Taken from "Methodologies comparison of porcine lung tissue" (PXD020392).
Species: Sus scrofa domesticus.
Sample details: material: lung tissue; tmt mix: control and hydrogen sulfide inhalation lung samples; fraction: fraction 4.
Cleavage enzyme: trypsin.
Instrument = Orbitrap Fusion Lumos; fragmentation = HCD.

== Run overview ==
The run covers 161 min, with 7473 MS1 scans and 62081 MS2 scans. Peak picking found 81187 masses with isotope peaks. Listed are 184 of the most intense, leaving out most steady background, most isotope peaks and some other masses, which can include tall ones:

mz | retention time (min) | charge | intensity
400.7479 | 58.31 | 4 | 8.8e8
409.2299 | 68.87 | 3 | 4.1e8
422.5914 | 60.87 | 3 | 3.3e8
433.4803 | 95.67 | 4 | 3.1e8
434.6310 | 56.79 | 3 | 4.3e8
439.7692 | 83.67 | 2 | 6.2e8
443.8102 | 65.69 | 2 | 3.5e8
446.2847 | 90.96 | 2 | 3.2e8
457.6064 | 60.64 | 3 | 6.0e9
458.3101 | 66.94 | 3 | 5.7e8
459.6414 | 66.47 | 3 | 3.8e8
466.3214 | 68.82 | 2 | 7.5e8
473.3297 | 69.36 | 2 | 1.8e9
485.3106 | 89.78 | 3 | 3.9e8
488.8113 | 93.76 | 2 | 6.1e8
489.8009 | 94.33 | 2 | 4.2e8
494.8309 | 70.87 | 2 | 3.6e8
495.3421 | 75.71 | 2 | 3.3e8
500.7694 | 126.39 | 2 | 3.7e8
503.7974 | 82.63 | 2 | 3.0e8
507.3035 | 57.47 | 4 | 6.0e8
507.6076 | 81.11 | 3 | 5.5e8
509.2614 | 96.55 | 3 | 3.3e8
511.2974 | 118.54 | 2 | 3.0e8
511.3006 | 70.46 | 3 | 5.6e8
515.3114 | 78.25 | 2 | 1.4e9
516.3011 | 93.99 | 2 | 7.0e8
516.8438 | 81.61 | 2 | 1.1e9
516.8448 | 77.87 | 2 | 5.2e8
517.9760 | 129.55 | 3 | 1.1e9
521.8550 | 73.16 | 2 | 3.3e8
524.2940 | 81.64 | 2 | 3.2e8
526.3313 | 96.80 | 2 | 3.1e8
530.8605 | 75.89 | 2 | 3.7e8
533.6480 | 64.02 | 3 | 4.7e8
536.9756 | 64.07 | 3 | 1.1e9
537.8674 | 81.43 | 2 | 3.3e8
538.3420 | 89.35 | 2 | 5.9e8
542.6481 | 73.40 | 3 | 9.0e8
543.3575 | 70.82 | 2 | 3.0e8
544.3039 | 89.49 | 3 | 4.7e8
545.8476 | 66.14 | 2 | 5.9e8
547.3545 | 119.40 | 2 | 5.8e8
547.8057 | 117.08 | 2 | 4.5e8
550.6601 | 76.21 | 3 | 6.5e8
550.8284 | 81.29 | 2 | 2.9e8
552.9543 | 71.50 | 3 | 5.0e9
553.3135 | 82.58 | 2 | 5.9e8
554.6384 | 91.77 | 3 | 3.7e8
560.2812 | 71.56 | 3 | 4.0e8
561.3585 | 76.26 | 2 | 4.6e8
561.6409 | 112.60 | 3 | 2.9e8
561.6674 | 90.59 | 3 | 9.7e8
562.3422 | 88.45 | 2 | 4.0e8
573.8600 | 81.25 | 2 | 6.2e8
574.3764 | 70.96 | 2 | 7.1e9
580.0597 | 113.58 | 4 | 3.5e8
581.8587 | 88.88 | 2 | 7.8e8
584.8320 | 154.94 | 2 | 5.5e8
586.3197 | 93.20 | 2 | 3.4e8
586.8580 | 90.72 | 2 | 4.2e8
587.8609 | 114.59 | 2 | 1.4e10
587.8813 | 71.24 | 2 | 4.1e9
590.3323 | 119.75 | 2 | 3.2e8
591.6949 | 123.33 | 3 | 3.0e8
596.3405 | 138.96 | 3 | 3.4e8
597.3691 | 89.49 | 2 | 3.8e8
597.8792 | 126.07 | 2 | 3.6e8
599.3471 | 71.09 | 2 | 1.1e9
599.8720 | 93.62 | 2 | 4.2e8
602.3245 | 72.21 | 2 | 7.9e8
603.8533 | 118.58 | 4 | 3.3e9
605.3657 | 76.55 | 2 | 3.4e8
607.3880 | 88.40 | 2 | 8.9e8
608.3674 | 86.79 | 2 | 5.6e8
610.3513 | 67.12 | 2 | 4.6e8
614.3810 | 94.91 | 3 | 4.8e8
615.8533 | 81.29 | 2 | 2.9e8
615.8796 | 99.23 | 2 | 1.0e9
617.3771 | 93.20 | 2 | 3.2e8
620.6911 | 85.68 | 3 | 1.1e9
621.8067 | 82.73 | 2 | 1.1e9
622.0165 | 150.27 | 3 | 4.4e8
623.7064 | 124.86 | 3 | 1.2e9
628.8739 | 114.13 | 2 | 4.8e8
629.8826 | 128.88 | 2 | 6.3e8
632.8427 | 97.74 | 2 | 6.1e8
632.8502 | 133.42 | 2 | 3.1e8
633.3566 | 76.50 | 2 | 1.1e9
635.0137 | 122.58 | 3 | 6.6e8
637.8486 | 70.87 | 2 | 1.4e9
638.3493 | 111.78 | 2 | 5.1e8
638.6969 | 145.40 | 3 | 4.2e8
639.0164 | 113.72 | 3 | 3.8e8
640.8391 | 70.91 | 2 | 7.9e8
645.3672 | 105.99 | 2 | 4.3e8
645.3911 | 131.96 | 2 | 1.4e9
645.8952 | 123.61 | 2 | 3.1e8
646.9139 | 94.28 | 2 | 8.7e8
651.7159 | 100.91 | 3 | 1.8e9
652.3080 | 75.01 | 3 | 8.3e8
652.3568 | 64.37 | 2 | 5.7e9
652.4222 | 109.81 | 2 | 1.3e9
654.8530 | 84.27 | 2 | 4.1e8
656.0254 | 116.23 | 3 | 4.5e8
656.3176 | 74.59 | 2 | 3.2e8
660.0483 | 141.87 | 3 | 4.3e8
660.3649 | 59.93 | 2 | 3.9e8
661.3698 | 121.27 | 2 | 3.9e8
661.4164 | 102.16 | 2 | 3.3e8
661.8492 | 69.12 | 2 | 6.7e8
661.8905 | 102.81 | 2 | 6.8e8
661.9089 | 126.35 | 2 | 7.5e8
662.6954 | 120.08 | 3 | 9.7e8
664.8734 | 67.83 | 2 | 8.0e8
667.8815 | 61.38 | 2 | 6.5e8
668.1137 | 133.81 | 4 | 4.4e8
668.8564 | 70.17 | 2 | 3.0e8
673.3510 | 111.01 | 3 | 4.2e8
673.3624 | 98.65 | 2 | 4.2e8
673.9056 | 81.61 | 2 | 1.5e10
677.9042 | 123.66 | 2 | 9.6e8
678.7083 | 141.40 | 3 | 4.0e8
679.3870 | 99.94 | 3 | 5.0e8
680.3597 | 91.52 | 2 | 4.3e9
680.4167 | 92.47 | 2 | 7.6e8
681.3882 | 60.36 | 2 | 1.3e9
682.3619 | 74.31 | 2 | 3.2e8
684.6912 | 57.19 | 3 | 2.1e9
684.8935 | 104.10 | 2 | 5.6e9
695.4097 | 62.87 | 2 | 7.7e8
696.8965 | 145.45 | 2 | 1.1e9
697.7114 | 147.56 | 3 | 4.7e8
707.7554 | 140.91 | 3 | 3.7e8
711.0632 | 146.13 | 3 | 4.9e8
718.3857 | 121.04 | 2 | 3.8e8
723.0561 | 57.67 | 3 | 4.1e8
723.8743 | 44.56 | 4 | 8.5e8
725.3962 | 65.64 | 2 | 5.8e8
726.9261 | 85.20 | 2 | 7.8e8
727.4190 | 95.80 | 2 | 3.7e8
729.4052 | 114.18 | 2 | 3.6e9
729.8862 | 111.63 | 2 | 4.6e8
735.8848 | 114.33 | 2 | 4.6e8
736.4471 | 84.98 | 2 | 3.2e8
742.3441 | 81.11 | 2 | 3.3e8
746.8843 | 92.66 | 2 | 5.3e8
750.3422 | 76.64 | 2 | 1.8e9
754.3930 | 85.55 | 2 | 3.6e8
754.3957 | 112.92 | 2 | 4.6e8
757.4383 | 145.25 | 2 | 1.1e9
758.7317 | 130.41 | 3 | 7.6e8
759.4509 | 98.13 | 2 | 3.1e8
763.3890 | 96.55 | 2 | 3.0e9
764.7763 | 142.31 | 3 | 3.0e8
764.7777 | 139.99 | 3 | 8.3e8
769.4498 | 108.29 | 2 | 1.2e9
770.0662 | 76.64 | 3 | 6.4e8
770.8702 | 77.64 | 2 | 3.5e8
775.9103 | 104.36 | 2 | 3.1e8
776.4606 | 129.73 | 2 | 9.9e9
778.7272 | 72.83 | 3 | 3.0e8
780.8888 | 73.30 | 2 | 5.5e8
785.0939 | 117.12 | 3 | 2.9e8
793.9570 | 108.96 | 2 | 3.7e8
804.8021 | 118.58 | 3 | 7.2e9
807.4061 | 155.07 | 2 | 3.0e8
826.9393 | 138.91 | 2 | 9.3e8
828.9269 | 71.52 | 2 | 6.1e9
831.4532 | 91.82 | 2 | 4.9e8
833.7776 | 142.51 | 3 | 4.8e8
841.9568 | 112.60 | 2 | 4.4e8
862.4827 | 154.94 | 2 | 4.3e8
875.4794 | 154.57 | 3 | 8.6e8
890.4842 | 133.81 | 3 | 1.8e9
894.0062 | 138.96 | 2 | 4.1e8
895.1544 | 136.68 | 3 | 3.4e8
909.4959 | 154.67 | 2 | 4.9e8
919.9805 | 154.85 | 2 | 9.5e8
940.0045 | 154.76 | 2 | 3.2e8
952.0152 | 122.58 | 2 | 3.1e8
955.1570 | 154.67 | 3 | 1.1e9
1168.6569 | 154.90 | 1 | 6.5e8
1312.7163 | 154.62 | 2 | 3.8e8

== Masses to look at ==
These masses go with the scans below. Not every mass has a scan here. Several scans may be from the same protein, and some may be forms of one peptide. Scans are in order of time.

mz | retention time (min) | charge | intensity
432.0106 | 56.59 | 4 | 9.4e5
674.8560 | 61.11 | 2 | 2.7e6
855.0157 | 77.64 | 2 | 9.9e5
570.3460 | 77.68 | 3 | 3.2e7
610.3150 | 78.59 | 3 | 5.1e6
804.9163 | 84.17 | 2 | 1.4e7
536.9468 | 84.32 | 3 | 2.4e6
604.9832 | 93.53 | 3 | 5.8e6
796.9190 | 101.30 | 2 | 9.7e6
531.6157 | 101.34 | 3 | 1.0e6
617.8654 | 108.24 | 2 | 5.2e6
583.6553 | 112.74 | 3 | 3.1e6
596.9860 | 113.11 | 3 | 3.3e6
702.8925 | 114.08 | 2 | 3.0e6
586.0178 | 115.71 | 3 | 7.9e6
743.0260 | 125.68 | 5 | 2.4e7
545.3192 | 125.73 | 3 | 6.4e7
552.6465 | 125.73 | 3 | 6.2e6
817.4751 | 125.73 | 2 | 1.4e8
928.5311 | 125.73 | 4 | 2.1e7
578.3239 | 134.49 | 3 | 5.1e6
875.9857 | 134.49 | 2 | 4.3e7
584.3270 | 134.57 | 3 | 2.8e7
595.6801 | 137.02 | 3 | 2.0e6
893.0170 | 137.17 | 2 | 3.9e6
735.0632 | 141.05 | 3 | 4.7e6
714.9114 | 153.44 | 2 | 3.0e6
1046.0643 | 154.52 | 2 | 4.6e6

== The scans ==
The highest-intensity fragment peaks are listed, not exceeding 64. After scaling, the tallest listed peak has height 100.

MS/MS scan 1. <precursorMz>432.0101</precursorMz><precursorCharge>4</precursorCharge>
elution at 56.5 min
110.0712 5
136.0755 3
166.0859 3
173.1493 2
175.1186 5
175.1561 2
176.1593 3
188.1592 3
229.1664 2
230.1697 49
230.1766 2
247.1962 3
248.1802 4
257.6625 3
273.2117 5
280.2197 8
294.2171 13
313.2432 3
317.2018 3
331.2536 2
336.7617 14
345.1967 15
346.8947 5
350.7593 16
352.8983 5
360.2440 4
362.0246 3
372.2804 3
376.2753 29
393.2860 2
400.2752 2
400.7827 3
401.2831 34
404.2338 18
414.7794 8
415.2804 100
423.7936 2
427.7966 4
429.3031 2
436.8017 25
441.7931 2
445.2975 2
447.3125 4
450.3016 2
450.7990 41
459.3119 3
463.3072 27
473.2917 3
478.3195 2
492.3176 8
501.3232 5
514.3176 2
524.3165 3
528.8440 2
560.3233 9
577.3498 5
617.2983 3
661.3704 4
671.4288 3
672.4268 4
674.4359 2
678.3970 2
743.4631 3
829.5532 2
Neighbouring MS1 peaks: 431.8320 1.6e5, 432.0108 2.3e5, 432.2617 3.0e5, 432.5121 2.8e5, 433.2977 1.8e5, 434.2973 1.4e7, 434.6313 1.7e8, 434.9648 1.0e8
Fragment ions:
415.2804,b3 2+
230.1697,tag ion
450.7990,b4 2+
376.2753,y1
463.3072,y2
350.7593,b2 2+
294.2171,b1 2+
560.3233,y3-NH3
577.3498,y3
661.3704,y4-NH3
524.3165,b5 2+
445.2975,y2-H2O
441.7931,b4-H2O 2+
678.3970,y4
829.5532,b3
Proposed sequence: (tmt)-K(tmt)LEAM(ox)TNSK(tmt) (prob. 0.99)
From: Vinculin (VCL, P26234)

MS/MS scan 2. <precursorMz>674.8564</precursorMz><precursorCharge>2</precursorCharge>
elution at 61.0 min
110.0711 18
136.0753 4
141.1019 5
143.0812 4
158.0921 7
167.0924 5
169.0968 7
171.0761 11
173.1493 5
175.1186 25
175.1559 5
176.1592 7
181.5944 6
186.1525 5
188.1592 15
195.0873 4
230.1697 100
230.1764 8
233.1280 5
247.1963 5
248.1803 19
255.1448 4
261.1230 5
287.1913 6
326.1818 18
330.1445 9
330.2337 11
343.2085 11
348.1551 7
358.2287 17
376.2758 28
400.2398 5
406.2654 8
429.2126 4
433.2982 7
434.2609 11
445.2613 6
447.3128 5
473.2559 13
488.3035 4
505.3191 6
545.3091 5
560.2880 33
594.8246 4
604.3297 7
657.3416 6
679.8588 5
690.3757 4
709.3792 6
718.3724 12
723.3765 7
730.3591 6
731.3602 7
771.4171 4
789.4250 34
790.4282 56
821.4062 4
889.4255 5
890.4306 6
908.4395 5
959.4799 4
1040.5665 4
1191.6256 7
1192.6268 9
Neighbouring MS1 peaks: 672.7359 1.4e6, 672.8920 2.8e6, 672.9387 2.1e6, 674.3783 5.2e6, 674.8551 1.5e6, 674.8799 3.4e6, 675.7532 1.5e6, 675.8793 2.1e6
Fragment ions:
230.1697,tag ion
789.4250,y7
560.2880,b3
175.1186,y1
326.1818,y3-NH3
358.2287,b1
330.2337,a1
343.2085,y3
330.1445,internal PYS-H2O
348.1551,internal PYS
158.0921,y1-NH3
657.3416,b4
445.2613,b2
889.4255,b6-H2O
136.0753,immonium Y
771.4171,y7-H2O
Proposed sequence: (tmt)-QSDPYSVPAR (prob. 0.99)
From: Vinculin (VCL, P26234)

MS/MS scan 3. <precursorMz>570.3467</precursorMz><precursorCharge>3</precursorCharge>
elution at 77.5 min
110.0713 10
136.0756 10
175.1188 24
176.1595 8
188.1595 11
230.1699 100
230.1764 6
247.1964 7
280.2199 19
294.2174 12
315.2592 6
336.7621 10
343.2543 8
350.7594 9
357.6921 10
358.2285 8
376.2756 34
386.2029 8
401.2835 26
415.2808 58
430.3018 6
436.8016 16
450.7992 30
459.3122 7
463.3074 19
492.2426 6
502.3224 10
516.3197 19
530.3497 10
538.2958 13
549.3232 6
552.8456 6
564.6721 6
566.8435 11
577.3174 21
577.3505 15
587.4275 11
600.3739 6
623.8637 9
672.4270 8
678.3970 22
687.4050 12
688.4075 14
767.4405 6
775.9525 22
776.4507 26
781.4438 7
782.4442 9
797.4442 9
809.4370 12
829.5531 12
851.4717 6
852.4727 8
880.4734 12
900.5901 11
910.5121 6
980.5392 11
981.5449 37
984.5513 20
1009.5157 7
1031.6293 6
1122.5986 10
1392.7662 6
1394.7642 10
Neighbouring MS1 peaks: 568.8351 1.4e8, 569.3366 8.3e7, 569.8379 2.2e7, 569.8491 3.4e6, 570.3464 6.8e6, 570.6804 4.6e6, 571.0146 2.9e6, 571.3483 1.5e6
Relative to scan 1, this peptide measures about 15.99 Da lighter. Recurring here: that scan's b2 2+, b3, b3 2+, b4 2+, y1, y2, y3 and y4. Moved by the same mass, divided by the ion's charge: that scan's b5 2+ to 516.3197.
Fragment ions:
230.1699,tag ion
415.2808,b3 2+
376.2756,y1
450.7992,b4 2+
678.3970,y4
463.3074,y2
516.3197,b5 2+
577.3505,y3
880.4734,y6
809.4370,y5
294.2174,b1 2+
829.5531,b3
587.4275,b1
566.8435,b6 2+
900.5901,b4
1122.5986,y8
350.7594,b2 2+
623.8637,b7 2+
1009.5157,y7
1031.6293,b5
564.6721,prec-NH3 3+
Proposed sequence: (tmt)-K(tmt)LEAMTNSK(tmt) (prob. 0.99)
From: Vinculin (VCL, P26234)

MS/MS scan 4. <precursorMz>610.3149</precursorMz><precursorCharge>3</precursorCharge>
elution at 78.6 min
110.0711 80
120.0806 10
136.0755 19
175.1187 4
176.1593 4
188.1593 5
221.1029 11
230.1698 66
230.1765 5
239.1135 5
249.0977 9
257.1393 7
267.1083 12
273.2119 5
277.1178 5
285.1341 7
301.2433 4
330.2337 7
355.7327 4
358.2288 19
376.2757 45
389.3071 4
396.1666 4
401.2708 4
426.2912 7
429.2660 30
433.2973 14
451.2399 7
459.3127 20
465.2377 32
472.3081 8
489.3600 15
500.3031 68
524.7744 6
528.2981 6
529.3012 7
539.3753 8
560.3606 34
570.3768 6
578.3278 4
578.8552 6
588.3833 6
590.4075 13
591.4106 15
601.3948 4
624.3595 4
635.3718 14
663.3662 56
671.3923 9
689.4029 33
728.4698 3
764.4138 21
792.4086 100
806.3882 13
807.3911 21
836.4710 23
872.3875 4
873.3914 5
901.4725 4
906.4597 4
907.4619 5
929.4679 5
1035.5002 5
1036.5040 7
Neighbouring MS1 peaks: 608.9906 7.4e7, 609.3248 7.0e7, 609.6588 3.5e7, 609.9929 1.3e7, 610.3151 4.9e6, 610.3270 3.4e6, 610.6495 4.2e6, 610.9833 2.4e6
Fragment ions:
792.4086,b5
110.0711,immonium H
500.3031,b3
230.1698,tag ion
663.3662,b4
376.2757,y1
560.3606,y3-CH4SO
689.4029,y4-CH4SO
465.2377,b6 2+
429.2660,b2
836.4710,y5-CH4SO
764.4138,a5
459.3127,y2-CH4SO
358.2288,b1
136.0755,immonium Y
635.3718,a4
267.1083,internal EH
120.0806,immonium F
249.0977,internal EH-H2O
472.3081,a3
257.1393,internal HF-CO
330.2337,a1
285.1341,internal HF
929.4679,b6
239.1135,internal EH-CO
277.1178,internal FE
901.4725,a6
624.3595,y3
401.2708,a2
Proposed sequence: (tmt)-QAAYEHFETM(ox)K(tmt) (prob. 0.99)
From: Vinculin (VCL, P26234)

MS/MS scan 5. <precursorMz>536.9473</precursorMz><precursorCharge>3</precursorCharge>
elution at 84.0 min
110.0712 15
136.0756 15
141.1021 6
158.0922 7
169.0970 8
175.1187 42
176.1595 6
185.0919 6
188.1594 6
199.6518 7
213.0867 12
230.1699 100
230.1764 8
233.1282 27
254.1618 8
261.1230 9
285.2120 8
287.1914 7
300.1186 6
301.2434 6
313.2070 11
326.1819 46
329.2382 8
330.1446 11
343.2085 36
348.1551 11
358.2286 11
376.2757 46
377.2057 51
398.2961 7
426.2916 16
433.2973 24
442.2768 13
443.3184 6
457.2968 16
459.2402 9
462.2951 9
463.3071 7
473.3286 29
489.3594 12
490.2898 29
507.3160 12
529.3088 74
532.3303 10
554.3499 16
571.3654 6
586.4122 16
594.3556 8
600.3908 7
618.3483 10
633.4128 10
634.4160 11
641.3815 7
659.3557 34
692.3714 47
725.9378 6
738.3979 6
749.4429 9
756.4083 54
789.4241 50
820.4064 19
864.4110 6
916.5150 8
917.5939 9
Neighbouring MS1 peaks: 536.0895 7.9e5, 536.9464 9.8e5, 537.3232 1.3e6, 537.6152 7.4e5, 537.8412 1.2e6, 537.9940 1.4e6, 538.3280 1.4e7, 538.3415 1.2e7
Relative to scan 2, the neutral mass is about 260.12 Da heavier. Recurring here: that scan's y1, y3 and y7. Shifted by that mass: scan 2's b1 to 618.3483 (b3 here), b3 to 820.4064 (b5 here).
Fragment ions:
230.1699,tag ion
529.3088,y5
756.4083,b5-CH4SO
377.2057,b1
789.4241,y7
692.3714,y6
326.1819,y3-NH3
175.1187,y1
343.2085,y3
490.2898,b2
820.4064,b5
554.3499,b3-CH4SO
426.2916,b2-CH4SO
136.0756,immonium Y
442.2768,y4
348.1551,internal PYS
330.1446,internal PYS-H2O
618.3483,b3
462.2951,a2
641.3815,b4-CH4SO
158.0922,y1-NH3
300.1186,internal SDP
Proposed sequence: (tmt)-M(ox)LQSDPYSVPAR (prob. 0.99)
From: Vinculin (VCL, P26234)

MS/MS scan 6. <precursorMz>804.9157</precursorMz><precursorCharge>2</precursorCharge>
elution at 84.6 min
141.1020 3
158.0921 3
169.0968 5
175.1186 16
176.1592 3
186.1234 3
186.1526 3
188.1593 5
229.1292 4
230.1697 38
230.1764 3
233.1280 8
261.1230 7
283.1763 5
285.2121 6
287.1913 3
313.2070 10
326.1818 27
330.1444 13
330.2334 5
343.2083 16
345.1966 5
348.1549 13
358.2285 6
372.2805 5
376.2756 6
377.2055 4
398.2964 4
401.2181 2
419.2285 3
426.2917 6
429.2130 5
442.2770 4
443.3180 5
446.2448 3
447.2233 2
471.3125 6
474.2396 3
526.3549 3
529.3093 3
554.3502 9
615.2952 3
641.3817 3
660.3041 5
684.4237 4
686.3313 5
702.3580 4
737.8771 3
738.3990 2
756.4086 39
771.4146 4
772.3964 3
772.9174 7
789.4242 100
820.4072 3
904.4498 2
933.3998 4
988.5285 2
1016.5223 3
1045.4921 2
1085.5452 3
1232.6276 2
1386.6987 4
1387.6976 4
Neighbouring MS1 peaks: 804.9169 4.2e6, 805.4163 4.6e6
The same neutral mass as scan 5, at another charge. Recurring here: scan 5's b1, b5, y1, y3, y4, y5 and y7.
Fragment ions:
789.4242,y7
756.4086,b5-CH4SO
230.1697,tag ion
326.1818,y3-NH3
343.2083,y3
175.1186,y1
330.1444,internal PYS-H2O
348.1549,internal PYS
554.3502,b3-CH4SO
772.9174,prec-CH4SO 2+
426.2917,b2-CH4SO
377.2055,b1
771.4146,y7-H2O
442.2770,y4
229.1292,y2-NH3
641.3817,b4-CH4SO
529.3093,y5
820.4072,b5
772.3964,y7-NH3
1016.5223,b7-CH4SO
158.0921,y1-NH3
447.2233,internal PYSV
904.4498,y8
1232.6276,y11
Proposed sequence: (tmt)-M(ox)LQSDPYSVPAR (prob. 0.99)
From: Vinculin (VCL, P26234)

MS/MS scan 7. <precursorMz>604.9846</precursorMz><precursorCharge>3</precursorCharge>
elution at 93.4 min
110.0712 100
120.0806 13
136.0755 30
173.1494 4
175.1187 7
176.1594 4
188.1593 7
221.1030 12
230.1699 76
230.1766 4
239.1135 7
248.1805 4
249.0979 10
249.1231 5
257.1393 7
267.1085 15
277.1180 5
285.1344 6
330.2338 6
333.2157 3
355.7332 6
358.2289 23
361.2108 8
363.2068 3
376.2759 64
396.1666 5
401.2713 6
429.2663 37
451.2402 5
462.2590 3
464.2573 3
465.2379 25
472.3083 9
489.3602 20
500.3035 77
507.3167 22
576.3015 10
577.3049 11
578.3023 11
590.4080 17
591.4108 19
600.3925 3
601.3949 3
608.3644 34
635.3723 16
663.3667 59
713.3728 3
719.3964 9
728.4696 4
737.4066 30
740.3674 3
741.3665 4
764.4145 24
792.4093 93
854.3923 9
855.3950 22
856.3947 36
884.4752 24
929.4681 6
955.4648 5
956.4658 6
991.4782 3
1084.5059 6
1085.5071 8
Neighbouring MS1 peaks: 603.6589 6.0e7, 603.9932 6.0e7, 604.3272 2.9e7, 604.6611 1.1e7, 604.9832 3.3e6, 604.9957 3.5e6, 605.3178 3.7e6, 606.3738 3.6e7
Against scan 4, this peptide measures about 15.99 Da lighter. Recurring here: that scan's b1, b2, b3, b4, b5, b6, b6 2+ and y1. Moved by the same mass: that scan's y3 to 608.3644.
Fragment ions:
110.0712,immonium H
792.4093,b5
500.3035,b3
230.1699,tag ion
376.2759,y1
663.3667,b4
429.2663,b2
608.3644,y3
136.0755,immonium Y
737.4066,y4
465.2379,b6 2+
884.4752,y5
764.4145,a5
358.2289,b1
507.3167,y2
635.3723,a4
267.1085,internal EH
120.0806,immonium F
249.0979,internal EH-H2O
719.3964,y4-H2O
472.3083,a3
257.1393,internal HF-CO
239.1135,internal EH-CO
285.1344,internal HF
929.4681,b6
401.2713,a2
330.2338,a1
249.1231,internal FE-CO
277.1180,internal FE
Proposed sequence: (tmt)-QAAYEHFETMK(tmt) (prob. 0.99)
From: Vinculin (VCL, P26234)

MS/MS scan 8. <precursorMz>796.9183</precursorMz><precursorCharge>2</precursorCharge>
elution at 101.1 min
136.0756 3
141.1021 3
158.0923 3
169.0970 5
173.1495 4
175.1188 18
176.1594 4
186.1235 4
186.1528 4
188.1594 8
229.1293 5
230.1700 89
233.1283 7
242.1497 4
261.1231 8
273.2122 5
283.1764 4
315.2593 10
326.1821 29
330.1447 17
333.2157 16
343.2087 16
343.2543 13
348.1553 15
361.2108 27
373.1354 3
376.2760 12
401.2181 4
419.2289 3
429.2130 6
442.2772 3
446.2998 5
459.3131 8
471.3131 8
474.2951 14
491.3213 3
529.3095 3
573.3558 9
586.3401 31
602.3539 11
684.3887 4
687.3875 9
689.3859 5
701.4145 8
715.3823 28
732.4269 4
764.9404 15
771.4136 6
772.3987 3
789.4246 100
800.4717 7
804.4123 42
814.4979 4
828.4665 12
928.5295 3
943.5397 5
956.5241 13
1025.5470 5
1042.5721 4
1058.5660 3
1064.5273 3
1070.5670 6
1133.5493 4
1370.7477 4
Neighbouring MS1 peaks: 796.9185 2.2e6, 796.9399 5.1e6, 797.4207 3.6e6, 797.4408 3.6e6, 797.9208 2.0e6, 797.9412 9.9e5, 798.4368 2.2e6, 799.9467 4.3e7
Against scan 6, this peptide measures about 15.99 Da lighter. Shared peaks include scan 6's y1, y3, y4, y5 and y7. Moved by the same mass: scan 6's b1 to 361.2108, b5 to 804.4123.
Fragment ions:
789.4246,y7
230.1700,tag ion
804.4123,b5
326.1821,y3-NH3
361.2108,b1
175.1188,y1
330.1447,internal PYS-H2O
343.2087,y3
333.2157,a1
348.1553,internal PYS
474.2951,b2
602.3539,b3
261.1231,internal PY
233.1283,internal PY-CO
771.4136,y7-H2O
446.2998,a2
229.1293,y2-NH3
169.0970,internal PA
689.3859,b4
242.1497,internal LQ
1133.5493,b8-H2O
158.0923,y1-NH3
529.3095,y5
442.2772,y4
141.1021,internal PA-CO
136.0756,immonium Y
772.3987,y7-NH3
1064.5273,b7
Proposed sequence: (tmt)-MLQSDPYSVPAR (prob. 0.99)
From: Vinculin (VCL, P26234)

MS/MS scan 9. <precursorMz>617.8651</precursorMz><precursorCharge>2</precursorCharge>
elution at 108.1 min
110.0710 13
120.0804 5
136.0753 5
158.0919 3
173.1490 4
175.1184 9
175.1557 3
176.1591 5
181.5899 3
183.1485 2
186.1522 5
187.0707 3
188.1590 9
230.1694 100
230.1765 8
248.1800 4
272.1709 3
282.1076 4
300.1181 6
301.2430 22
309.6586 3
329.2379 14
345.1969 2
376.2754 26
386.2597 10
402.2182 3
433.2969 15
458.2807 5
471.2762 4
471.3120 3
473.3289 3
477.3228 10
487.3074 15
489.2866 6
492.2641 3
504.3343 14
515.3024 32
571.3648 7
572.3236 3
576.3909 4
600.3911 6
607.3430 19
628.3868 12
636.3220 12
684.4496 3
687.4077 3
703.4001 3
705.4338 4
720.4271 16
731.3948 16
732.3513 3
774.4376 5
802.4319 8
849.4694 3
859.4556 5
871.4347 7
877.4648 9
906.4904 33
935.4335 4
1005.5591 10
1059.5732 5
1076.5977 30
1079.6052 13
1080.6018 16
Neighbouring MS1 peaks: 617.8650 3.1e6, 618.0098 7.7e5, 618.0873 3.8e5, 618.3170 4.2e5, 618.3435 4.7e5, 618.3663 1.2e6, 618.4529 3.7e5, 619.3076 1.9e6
Fragment ions:
230.1694,tag ion
906.4904,y7
515.3024,b3
376.2754,y1
301.2430,a1
607.3430,y4
720.4271,y5
731.3948,b5
433.2969,y2
487.3074,a3
329.2379,b1
504.3343,y3
628.3868,b4
386.2597,b2
802.4319,b6
600.3911,a4
774.4376,a6
859.4556,b7
703.4001,y5-NH3
849.4694,y6
187.0707,internal GE
Proposed sequence: (tmt)-VGELCAGK(tmt) (prob. 0.99)
From: Vinculin (VCL, P26234)

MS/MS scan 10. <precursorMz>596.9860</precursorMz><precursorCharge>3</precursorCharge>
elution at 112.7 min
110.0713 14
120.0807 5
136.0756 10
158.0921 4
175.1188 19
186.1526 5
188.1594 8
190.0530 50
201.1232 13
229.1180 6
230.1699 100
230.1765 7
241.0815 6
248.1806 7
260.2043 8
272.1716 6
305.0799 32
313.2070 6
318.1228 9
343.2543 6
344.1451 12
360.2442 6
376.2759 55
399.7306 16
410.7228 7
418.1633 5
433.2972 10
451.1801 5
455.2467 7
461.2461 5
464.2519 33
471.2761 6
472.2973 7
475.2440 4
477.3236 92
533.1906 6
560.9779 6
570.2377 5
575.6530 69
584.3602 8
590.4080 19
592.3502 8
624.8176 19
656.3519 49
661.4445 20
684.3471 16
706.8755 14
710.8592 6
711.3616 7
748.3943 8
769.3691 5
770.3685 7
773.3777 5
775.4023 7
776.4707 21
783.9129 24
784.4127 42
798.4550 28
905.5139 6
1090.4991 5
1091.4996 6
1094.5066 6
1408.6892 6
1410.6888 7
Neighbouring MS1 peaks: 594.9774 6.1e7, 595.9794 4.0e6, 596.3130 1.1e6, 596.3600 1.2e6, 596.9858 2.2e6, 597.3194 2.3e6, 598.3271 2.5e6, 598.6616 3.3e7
Fragment ions:
230.1699,tag ion
477.3236,y2
575.6530,prec-CH4SO 3+
376.2759,y1
656.3519,y10 2+
464.2519,y6 2+
798.4550,b6-CH4SO
776.4707,y5
706.8755,y11 2+
584.3602,b4-CH4SO
592.3502,y3
455.2467,y6-H2O 2+
471.2761,b3-CH4SO
451.1801,internal DE(na)AI
Proposed sequence: (tmt)-M(ox)TGLVDEAIDTK(tmt), carrying a sodium ion in place of a proton (+21.982 Da) at an undetermined site (prob. 0.90)
From: Vinculin (VCL, P26234)

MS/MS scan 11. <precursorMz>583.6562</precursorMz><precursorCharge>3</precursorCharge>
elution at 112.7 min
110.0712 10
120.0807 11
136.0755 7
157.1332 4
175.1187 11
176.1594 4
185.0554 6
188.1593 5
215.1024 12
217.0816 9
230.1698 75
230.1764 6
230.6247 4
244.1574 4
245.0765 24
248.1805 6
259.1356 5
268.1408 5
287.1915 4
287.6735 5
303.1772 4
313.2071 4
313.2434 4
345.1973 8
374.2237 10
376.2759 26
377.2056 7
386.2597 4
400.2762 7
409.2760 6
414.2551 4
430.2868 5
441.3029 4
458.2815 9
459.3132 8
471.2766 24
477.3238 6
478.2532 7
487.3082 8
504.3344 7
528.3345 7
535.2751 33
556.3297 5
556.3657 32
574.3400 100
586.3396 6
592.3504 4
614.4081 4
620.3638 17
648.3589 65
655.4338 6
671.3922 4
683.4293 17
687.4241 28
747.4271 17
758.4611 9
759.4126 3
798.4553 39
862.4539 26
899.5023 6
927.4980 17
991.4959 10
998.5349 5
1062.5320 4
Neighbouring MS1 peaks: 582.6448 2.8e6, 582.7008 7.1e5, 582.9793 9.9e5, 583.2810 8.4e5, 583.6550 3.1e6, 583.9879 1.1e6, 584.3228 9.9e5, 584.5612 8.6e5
Fragment ions: nothing assigned
Proposed sequence: unassigned

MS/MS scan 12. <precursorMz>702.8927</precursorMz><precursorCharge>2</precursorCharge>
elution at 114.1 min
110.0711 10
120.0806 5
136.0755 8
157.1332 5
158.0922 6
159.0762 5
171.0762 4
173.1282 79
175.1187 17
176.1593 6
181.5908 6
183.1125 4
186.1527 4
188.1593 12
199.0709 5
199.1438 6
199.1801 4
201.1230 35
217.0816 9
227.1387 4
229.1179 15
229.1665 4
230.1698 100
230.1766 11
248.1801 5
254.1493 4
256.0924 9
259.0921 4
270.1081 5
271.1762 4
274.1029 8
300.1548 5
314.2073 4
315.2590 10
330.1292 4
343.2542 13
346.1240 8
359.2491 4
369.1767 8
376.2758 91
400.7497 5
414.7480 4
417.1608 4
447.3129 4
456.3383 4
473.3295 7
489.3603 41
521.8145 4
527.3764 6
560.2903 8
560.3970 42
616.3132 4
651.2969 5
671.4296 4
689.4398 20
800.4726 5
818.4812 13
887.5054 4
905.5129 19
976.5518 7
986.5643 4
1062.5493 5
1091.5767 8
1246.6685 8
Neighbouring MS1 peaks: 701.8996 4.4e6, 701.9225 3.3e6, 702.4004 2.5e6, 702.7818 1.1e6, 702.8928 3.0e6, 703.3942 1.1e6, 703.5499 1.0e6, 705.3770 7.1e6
Fragment ions:
230.1698,tag ion
376.2758,y1
173.1282,a2
560.3970,y3
489.3603,y2
201.1230,b2
689.4398,y4
905.5129,y6
229.1179,internal LD
818.4812,y5
256.0924,internal DAS-H2O
217.0816,internal SE
274.1029,internal DAS
346.1240,internal SEE
1091.5767,y8
976.5518,y7
800.4726,y5-H2O
300.1548,internal LDA
199.0709,internal SE-H2O
159.0762,internal AS
671.4296,y4-H2O
183.1125,b2-H2O
259.0921,internal EE
330.1292,internal EEA
887.5054,y6-H2O
359.2491,y1-NH3
314.2073,b3
417.1608,internal ASEE
Proposed sequence: SLLDASEEAIK(tmt) (prob. 0.99)
From: Vinculin (VCL, P26234)

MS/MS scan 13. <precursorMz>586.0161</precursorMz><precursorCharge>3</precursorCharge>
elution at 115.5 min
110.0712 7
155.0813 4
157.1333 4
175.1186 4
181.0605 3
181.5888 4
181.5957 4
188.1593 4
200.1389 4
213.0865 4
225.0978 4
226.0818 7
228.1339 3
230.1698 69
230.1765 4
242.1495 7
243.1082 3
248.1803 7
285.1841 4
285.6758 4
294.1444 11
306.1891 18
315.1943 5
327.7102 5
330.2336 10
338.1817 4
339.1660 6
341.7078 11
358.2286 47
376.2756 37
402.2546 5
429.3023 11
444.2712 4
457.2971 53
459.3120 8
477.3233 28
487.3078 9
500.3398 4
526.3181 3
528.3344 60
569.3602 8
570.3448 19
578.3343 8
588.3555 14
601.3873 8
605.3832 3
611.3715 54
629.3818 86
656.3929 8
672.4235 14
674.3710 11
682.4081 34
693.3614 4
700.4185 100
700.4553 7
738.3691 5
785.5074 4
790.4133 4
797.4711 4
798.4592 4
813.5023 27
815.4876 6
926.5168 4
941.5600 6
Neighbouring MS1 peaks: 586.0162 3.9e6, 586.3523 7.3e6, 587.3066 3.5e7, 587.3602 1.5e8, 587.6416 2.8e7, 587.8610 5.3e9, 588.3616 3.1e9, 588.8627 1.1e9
Fragment ions:
700.4185,b5
629.3818,b4
230.1698,tag ion
528.3344,b3
611.3715,b4-H2O
457.2971,b2
358.2286,b1
376.2756,y1
682.4081,b5-H2O
477.3233,y2
813.5023,b6
588.3555,y3-NH3
672.4235,a5
429.3023,a2
330.2336,a1
601.3873,a4
459.3120,y2-H2O
242.1495,internal LQ
226.0818,internal QN(-nh3)
700.4553,y4-H2O
339.1660,internal LQN(-nh3)
815.4876,y5
941.5600,b7
785.5074,a6
798.4592,y5-NH3
797.4711,y5-H2O
926.5168,y6-NH3
500.3398,a3
605.3832,y3
Proposed sequence: (tmt)-QVATALQN(-nh3)LQTK(tmt) (prob. 0.45); (tmt)-QVATALQNLQ(-nh3)TK(tmt) (prob. 0.30)
From: Vinculin (VCL, P26234), if the peptide is right

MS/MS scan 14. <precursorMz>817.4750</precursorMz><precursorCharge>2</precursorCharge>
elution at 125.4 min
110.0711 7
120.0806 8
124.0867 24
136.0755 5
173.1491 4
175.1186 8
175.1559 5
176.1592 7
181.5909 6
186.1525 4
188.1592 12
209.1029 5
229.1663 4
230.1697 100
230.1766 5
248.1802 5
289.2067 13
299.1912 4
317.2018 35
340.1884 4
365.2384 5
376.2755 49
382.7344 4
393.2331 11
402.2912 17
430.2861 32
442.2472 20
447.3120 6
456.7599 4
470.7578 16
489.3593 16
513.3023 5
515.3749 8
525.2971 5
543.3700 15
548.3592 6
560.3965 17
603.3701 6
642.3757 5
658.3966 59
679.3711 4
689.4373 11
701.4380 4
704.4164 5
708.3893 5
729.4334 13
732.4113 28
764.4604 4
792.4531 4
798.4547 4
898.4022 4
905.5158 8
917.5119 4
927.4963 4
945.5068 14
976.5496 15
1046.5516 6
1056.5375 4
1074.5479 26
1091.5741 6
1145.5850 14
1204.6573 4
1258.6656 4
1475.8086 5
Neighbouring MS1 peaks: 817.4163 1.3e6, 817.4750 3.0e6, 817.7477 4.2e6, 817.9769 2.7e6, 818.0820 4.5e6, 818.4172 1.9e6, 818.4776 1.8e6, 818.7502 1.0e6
Compared with scan 12, the neutral mass is about 229.16 Da heavier. The peaks in common include scan 12's y1, y2, y3, y4, y6, y7 and y8. Shifted by that mass: that scan's b2 to 430.2861, b3 to 543.3700.
Fragment ions:
230.1697,tag ion
658.3966,b4
376.2755,y1
317.2018,b1
430.2861,b2
1074.5479,b8
402.2912,a2
560.3965,y3
489.3593,y2
976.5496,y7
543.3700,b3
1145.5850,b9
945.5068,b7
729.4334,b5
289.2067,a1
689.4373,y4
905.5158,y6
515.3749,a3
1091.5741,y8
1046.5516,a8
798.4547,b6-H2O
1258.6656,b10
927.4963,b7-H2O
917.5119,a7
1204.6573,y9
1056.5375,b8-H2O
701.4380,a5
Proposed sequence: (tmt)-SLLDASEEAIK(tmt) (prob. 0.99)
From: Vinculin (VCL, P26234)

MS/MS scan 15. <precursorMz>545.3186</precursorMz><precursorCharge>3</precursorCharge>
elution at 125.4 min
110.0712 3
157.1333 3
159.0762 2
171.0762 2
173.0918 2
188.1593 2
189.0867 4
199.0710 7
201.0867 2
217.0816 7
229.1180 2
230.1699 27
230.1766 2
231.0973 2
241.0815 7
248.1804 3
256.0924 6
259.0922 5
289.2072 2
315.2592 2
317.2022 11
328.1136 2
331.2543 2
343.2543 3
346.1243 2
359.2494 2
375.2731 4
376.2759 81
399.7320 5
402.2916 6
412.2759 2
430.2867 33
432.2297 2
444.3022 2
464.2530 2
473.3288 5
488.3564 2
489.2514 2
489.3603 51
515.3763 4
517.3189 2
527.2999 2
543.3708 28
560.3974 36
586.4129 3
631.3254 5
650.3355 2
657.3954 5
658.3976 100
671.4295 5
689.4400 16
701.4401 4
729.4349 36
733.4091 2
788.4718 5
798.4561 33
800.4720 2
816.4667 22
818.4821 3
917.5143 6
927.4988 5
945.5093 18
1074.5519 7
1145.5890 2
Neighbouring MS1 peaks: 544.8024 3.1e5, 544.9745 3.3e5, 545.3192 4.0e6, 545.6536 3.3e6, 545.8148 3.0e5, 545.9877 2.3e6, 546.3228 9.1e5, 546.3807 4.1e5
The same neutral mass as scan 14, in a different charge state and at about the same time. Shared peaks include scan 14's b5, b7, b8, b9, y1, y2, y3 and y4.
Fragment ions:
658.3976,b4
376.2759,y1
489.3603,y2
729.4349,b5
560.3974,y3
430.2867,b2
798.4561,b6-H2O
543.3708,b3
230.1699,tag ion
816.4667,b6
945.5093,b7
689.4400,y4
317.2022,b1
1074.5519,b8
199.0710,internal SE-H2O
217.0816,internal SE
241.0815,internal EE-H2O
402.2916,a2
917.5143,a7
671.4295,y4-H2O
788.4718,a6
259.0922,internal EE
927.4988,b7-H2O
701.4401,a5
189.0867,internal SE-CO
515.3763,a3
818.4821,y5
800.4720,y5-H2O
159.0762,internal AS
201.0867,internal EA
412.2759,b2-H2O
289.2072,a1
229.1180,internal LD
359.2494,y1-NH3
328.1136,internal SEE-H2O
173.0918,internal EA-CO
346.1243,internal SEE
231.0973,internal EE-CO
1145.5890,b9
Proposed sequence: (tmt)-SLLDASEEAIK(tmt) (prob. 0.99)
From: Vinculin (VCL, P26234)

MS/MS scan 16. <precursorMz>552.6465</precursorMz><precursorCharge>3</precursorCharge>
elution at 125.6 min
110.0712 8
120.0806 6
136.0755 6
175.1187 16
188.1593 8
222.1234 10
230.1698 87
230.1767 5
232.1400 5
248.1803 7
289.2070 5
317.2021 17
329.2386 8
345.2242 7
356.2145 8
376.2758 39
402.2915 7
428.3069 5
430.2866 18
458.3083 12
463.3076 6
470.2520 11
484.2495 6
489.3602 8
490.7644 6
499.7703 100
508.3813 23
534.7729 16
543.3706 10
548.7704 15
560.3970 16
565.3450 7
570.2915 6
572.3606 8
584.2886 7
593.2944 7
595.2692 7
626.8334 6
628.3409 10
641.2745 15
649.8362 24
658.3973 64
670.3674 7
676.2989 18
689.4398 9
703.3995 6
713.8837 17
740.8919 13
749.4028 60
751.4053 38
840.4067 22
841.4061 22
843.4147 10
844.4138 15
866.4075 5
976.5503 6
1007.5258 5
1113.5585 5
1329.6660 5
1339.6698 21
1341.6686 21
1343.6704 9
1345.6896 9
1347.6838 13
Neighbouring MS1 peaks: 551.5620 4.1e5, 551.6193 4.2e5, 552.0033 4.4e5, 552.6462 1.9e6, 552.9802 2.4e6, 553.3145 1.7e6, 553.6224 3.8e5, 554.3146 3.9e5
Against scan 14, this peptide measures about 21.98 Da heavier. Recurring here: scan 14's b1, b2, b3, b4, y1, y2, y3 and y4. Moved by the same mass: that scan's y8 to 1113.5585.
Fragment ions:
499.7703,y7 2+
230.1698,tag ion
658.3973,b4
376.2758,y1
430.2866,b2
317.2021,b1
560.3970,y3
548.7704,y8-NH3 2+
543.3706,b3
689.4398,y4
489.3602,y2
402.2915,a2
345.2242,y4 2+
670.3674,y10 2+
490.7644,y7-H2O 2+
1113.5585,y8
289.2070,a1
Proposed sequence: (tmt)-SLLDASEEAIK(tmt) + a sodium ion in place of a proton (+21.982 Da) (site open) (prob. 0.90)
From: Vinculin (VCL, P26234)

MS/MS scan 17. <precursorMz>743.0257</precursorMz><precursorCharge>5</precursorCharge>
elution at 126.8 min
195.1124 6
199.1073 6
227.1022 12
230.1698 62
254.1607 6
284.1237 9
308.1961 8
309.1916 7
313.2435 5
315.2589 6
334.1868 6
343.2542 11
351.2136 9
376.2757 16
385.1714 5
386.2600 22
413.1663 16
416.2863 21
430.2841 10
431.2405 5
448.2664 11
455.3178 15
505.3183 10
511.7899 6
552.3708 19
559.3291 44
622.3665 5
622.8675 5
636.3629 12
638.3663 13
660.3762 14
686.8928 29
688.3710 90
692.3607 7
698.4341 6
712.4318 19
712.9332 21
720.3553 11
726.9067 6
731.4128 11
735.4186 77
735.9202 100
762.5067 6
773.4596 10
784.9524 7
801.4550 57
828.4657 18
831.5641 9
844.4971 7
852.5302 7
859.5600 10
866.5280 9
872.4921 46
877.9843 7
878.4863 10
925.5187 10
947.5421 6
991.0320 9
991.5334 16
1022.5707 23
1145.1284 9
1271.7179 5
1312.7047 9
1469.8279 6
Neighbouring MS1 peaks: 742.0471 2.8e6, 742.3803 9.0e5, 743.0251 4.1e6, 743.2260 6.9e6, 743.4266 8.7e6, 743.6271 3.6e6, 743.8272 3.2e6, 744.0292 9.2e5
Fragment ions:
735.9202,y11 2+ isotope
688.3710,b4
735.4186,y11 2+
230.1698,tag ion
801.4550,b5
872.4921,b6
559.3291,b3
686.8928,y10 2+
1022.5707,y7
712.9332,b9 2+ isotope
552.3708,internal PPK(tmt)
712.4318,b9 2+
828.4657,y5
376.2757,y1
991.5334,y16 2+ isotope
413.1663,internal PEGE
455.3178,internal PK(tmt)
660.3762,a4
638.3663,y9 2+
227.1022,internal PE
731.4128,y4
343.2542,b1
448.2664,internal PPPR
859.5600,internal PPK(tmt)PPL
925.5187,y6
773.4596,a5
878.4863,y14 2+ isotope
505.3183,y2
351.2136,internal PPR
284.1237,internal PEG
991.0320,y16 2+
308.1961,internal PPL
784.9524,y12 2+
844.4971,a6
877.9843,y14 2+
1469.8279,y11
199.1073,internal PE-CO
254.1607,internal PR
195.1124,internal PP
762.5067,internal PK(tmt)PPL
726.9067,y11-NH3 2+
315.2589,a1
511.7899,y7 2+
Proposed sequence: (tmt)-LTDELAPPK(tmt)PPLPEGEVPPPRPPPPEEK(tmt) (prob. 0.99)
From: Vinculin (VCL, P26234)

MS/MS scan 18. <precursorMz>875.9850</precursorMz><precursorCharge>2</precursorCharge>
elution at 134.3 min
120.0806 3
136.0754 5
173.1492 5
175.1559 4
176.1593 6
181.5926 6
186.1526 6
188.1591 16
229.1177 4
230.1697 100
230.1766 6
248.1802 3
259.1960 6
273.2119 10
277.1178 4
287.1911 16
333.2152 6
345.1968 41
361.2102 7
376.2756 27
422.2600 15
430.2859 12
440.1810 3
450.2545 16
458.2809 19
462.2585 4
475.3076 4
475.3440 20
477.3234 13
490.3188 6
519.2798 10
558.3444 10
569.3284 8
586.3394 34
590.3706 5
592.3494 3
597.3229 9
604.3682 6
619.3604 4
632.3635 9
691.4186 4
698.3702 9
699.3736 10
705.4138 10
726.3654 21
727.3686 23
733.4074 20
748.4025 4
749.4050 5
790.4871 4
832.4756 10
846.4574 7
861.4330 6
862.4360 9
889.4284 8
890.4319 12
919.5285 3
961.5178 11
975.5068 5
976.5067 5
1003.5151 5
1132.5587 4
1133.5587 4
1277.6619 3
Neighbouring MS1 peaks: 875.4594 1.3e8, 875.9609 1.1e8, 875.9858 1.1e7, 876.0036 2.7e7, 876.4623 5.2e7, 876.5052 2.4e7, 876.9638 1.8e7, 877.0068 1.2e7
Compared with scan 10, the neutral mass is about 37.98 Da lighter. Recurring here: that scan's y1, y2 and y3.
Fragment ions:
230.1697,tag ion
376.2756,y1
477.3234,y2
519.2798,b3
632.3635,b4
846.4574,b6
361.2102,b1
604.3682,a4
333.2152,a1
976.5067,b7 isotope
1003.5151,y7-NH3
975.5068,b7
462.2585,b2
592.3494,y3
Proposed sequence: (tmt)-MTGLVDEAIDTK(tmt) (prob. 0.90)
From: Vinculin (VCL, P26234)
Likely co-fragmented peptide: (tmt)-DLQFVEVTDVK(tmt), 2+, precursor 876.00. Ions: b2 458.2809, y2 475.3440, b3 586.3394, y3 590.3706, y4 691.4186, b4 733.4074, y5 790.4871, b5 832.4756, y6 919.5285, b6 961.5178

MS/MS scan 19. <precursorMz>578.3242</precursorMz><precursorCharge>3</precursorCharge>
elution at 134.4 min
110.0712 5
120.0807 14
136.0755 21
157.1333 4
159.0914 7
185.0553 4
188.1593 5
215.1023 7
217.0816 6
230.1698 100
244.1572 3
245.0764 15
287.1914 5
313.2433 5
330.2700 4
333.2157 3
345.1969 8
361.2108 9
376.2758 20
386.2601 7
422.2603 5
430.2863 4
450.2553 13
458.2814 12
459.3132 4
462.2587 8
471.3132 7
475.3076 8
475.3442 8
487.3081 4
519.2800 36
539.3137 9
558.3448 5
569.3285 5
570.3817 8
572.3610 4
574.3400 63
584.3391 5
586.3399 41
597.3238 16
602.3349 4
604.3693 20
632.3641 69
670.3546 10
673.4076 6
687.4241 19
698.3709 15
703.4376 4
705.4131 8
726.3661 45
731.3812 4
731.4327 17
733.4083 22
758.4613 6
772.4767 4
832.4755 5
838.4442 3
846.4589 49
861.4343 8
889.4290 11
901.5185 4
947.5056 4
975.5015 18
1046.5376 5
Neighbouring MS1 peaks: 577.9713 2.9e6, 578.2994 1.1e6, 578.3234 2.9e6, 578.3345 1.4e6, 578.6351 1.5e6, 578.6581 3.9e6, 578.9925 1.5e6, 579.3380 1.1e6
Against scan 18, the neutral mass is about 18.00 Da lighter. Recurring here: scan 18's b1, b2, b3, b4, b6, b7 and y1. Moved by the same mass: scan 18's y2 to 459.3132, y3 to 574.3400.
Fragment ions:
230.1698,tag ion
632.3641,b4
574.3400,y3
846.4589,b6
519.2800,b3
376.2758,y1
604.3693,a4
687.4241,y4
975.5015,b7
731.4327,b5
361.2108,b1
462.2587,b2
758.4613,y5
1046.5376,b8
703.4376,a5
459.3132,y2
947.5056,a7
333.2157,a1
Proposed sequence: (tmt)-MTGLVDEAIDT(-h2o)K(tmt) (prob. 0.70); (tmt)-MTGLVDEAID(-h2o)TK(tmt) (prob. 0.20)
From: Vinculin (VCL, P26234)

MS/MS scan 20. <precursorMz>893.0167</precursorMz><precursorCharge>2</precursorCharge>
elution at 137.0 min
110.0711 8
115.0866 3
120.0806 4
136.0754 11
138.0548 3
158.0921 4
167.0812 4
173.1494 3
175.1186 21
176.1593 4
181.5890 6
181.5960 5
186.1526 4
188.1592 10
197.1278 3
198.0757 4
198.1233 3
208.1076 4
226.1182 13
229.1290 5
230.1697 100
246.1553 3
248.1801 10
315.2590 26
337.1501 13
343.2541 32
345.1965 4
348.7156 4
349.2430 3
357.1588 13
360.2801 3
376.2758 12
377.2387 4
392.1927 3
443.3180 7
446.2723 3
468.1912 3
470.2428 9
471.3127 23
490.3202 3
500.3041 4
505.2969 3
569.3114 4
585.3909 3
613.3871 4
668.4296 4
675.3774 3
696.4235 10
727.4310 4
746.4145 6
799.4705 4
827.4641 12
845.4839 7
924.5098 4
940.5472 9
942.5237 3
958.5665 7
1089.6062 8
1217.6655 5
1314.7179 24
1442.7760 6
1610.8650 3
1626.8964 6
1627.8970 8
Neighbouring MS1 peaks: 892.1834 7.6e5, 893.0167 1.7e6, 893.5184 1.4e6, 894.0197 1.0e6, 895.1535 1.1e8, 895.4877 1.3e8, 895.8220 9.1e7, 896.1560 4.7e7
Fragment ions:
230.1697,tag ion
343.2541,b1
315.2590,a1
1314.7179,y13
471.3127,b2
175.1186,y1
357.1588,internal PQM
226.1182,internal QP
827.4641,b5
696.4235,b4
940.5472,b6
470.2428,internal PQML
1089.6062,y11
845.4839,y9
958.5665,y10
443.3180,a2
746.4145,y8
1442.7760,y14
229.1290,y2-NH3
1217.6655,y12
158.0921,y1-NH3
569.3114,internal PQMLV
799.4705,a5
668.4296,a4
246.1553,y2
675.3774,y7
446.2723,y4
198.1233,internal QP-CO
Proposed sequence: (tmt)-IQPQMLVAGATSIAR (prob. 0.99)
From: Vinculin (VCL, P26234)

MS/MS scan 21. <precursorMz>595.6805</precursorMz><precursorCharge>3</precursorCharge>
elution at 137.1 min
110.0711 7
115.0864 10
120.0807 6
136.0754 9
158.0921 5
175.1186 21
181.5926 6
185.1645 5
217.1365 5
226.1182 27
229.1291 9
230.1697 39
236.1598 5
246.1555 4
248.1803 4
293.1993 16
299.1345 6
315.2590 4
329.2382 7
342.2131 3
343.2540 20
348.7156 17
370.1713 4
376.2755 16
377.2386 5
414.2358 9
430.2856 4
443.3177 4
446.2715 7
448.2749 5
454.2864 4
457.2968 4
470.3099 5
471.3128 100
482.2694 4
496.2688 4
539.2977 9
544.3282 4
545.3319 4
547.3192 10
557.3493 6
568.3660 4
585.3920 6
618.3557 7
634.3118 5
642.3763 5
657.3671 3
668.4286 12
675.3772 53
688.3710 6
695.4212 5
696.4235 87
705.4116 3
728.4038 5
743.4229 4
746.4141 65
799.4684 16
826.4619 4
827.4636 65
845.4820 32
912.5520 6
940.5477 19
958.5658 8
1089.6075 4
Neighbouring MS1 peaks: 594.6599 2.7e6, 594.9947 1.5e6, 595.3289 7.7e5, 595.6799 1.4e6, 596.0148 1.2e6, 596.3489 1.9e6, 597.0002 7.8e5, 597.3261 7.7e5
Same neutral mass as scan 20, in a different charge state and at about the same time. Recurring here: that scan's y1, y2, y4, y7, y8, y9, y10 and y11.
Fragment ions:
471.3128,b2
696.4235,b4
827.4636,b5
746.4141,y8
675.3772,y7
230.1697,tag ion
845.4820,y9
226.1182,internal QP
175.1186,y1
343.2540,b1
940.5477,b6
799.4684,a5
668.4286,a4
547.3192,y5
229.1291,y2-NH3
414.2358,y9-H2O 2+
958.5658,y10
618.3557,y6
446.2715,y4
912.5520,a6
728.4038,y8-H2O
158.0921,y1-NH3
246.1555,y2
315.2590,a1
443.3177,a2
454.2864,b2-NH3
1089.6075,y11
568.3660,b3
342.2131,y3-NH3
657.3671,y7-H2O
Proposed sequence: (tmt)-IQPQMLVAGATSIAR (prob. 0.99)
From: Vinculin (VCL, P26234)

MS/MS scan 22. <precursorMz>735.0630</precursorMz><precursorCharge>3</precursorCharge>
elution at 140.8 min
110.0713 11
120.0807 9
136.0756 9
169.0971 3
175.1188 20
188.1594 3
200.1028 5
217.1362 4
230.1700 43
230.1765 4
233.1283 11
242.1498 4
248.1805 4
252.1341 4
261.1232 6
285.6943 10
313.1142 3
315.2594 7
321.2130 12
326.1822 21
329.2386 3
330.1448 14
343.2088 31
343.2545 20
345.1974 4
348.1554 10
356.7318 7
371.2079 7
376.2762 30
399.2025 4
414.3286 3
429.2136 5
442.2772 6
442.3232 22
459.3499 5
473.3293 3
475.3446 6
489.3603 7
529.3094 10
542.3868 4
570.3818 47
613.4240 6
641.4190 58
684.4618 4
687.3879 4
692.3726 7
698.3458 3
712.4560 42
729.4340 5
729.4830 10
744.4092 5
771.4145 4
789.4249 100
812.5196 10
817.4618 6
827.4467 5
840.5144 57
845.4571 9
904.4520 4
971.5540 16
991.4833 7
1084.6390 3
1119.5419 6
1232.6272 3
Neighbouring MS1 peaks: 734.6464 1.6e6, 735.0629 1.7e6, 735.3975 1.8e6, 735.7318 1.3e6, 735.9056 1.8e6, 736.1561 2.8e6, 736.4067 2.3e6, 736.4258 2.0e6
Relative to scan 8, this peptide measures about 610.35 Da heavier. Shared peaks include that scan's y1, y3, y4, y5 and y7. Moved by the same mass: that scan's b1 to 971.5540 (b7 here), b2 to 1084.6390 (b8 here).
Fragment ions:
789.4249,y7
641.4190,b4
840.5144,b6
570.3818,b3
230.1700,tag ion
712.4560,b5
343.2088,y3
442.3232,b2
326.1822,y3-NH3
343.2545,b1
175.1188,y1
971.5540,b7
330.1448,internal PYS-H2O
233.1283,internal PY-CO
529.3094,y5
812.5196,a6
348.1554,internal PYS
136.0756,immonium Y
692.3726,y6
991.4833,y9
315.2594,a1
613.4240,a4
261.1232,internal PY
1119.5419,y10
442.2772,y4
200.1028,internal QA
684.4618,a5
242.1498,internal LQ
542.3868,a3
771.4145,y7-H2O
904.4520,y8
169.0971,internal PA
1084.6390,b8
1232.6272,y11
414.3286,a2
Proposed sequence: (tmt)-LVQAAQMLQSDPYSVPAR (prob. 0.99)
From: Vinculin (VCL, P26234)

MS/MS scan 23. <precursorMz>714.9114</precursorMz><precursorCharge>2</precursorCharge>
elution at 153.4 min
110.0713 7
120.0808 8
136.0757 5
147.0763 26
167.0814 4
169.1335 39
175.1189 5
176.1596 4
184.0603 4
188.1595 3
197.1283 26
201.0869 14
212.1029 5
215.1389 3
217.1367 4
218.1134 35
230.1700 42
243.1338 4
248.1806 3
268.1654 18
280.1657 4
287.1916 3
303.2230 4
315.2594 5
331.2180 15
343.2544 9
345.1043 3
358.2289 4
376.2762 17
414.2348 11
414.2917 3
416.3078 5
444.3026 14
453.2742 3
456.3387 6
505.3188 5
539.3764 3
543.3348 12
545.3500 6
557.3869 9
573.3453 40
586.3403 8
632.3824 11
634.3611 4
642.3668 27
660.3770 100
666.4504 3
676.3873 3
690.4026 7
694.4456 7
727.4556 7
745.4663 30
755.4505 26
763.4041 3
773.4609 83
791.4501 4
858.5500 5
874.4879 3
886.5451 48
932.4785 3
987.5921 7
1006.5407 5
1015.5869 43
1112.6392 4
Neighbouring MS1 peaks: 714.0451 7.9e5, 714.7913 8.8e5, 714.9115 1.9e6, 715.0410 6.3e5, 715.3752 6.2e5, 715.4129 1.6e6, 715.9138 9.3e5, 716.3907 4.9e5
Fragment ions:
660.3770,b4
773.4609,b5
886.5451,b6
1015.5869,b7
230.1700,tag ion
573.3453,b3
169.1335,internal PV-CO
218.1134,y2
745.4663,a5
642.3668,b4-H2O
755.4505,b5-H2O
197.1283,internal PV
147.0763,y1
268.1654,internal PVA
331.2180,b1
444.3026,b2
201.0869,y2-NH3
414.2348,y4
632.3824,a4
987.5921,a7
545.3500,a3
858.5500,a6
416.3078,a2
243.1338,internal IE
1112.6392,b8
303.2230,a1
453.2742,internal ILEP
215.1389,internal IE-CO
Proposed sequence: (tmt)-TIESILEPVAQ (prob. 0.99)
From: Vinculin (VCL, P26234)

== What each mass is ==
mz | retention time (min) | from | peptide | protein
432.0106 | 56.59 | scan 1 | (tmt)-K(tmt)LEAM(ox)TNSK(tmt) | VCL
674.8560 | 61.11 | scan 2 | (tmt)-QSDPYSVPAR | VCL
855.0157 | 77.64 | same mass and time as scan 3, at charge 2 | (tmt)-K(tmt)LEAMTNSK(tmt) | VCL
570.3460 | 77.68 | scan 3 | (tmt)-K(tmt)LEAMTNSK(tmt) | VCL
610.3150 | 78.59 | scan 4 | (tmt)-QAAYEHFETM(ox)K(tmt) | VCL
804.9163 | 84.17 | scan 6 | (tmt)-M(ox)LQSDPYSVPAR | VCL
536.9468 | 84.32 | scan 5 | (tmt)-M(ox)LQSDPYSVPAR | VCL
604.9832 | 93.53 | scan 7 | (tmt)-QAAYEHFETMK(tmt) | VCL
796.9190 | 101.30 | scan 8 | (tmt)-MLQSDPYSVPAR | VCL
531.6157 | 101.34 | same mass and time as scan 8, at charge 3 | (tmt)-MLQSDPYSVPAR | VCL
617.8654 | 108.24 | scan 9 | (tmt)-VGELCAGK(tmt) | VCL
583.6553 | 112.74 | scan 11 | unknown | -
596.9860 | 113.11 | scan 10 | (tmt)-M(ox)TGLVDEAIDTK(tmt) and a sodium ion in place of a proton (+21.982 Da), position not fixed by the fragments | VCL
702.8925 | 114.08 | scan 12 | SLLDASEEAIK(tmt) | VCL
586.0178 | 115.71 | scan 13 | (tmt)-QVATALQN(-nh3)LQTK(tmt) (only a guess) | VCL, if the peptide is right
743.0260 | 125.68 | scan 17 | (tmt)-LTDELAPPK(tmt)PPLPEGEVPPPRPPPPEEK(tmt) | VCL
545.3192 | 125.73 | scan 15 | (tmt)-SLLDASEEAIK(tmt) | VCL
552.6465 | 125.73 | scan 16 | (tmt)-SLLDASEEAIK(tmt) with a sodium ion in place of a proton (+21.982 Da) (unlocalised) | VCL
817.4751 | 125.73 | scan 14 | (tmt)-SLLDASEEAIK(tmt) | VCL
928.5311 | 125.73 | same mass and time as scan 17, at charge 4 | (tmt)-LTDELAPPK(tmt)PPLPEGEVPPPRPPPPEEK(tmt) | VCL
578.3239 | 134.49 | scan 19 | (tmt)-MTGLVDEAIDT(-h2o)K(tmt) (site uncertain) | VCL
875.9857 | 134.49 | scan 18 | (tmt)-MTGLVDEAIDTK(tmt) | VCL
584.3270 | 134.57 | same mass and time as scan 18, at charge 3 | (tmt)-MTGLVDEAIDTK(tmt) | VCL
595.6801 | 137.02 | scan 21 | (tmt)-IQPQMLVAGATSIAR | VCL
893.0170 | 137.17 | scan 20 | (tmt)-IQPQMLVAGATSIAR | VCL
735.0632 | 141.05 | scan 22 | (tmt)-LVQAAQMLQSDPYSVPAR | VCL
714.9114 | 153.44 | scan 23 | (tmt)-TIESILEPVAQ | VCL
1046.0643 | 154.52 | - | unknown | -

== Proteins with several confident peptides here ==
- Scans 1, 2, 3, 4, 5, 6, 7, 8, 9, 10, 12, 14, 15, 16, 17, 18, 19, 20, 21, 22 and 23: 11 peptides of Vinculin (VCL, P26234). These scans cover residues 8-18, 88-105, 310-317, 374-382, 690-700, 710-732, 745-759 and 855-882 of its 1135 residues. Scan 13 may belong here too.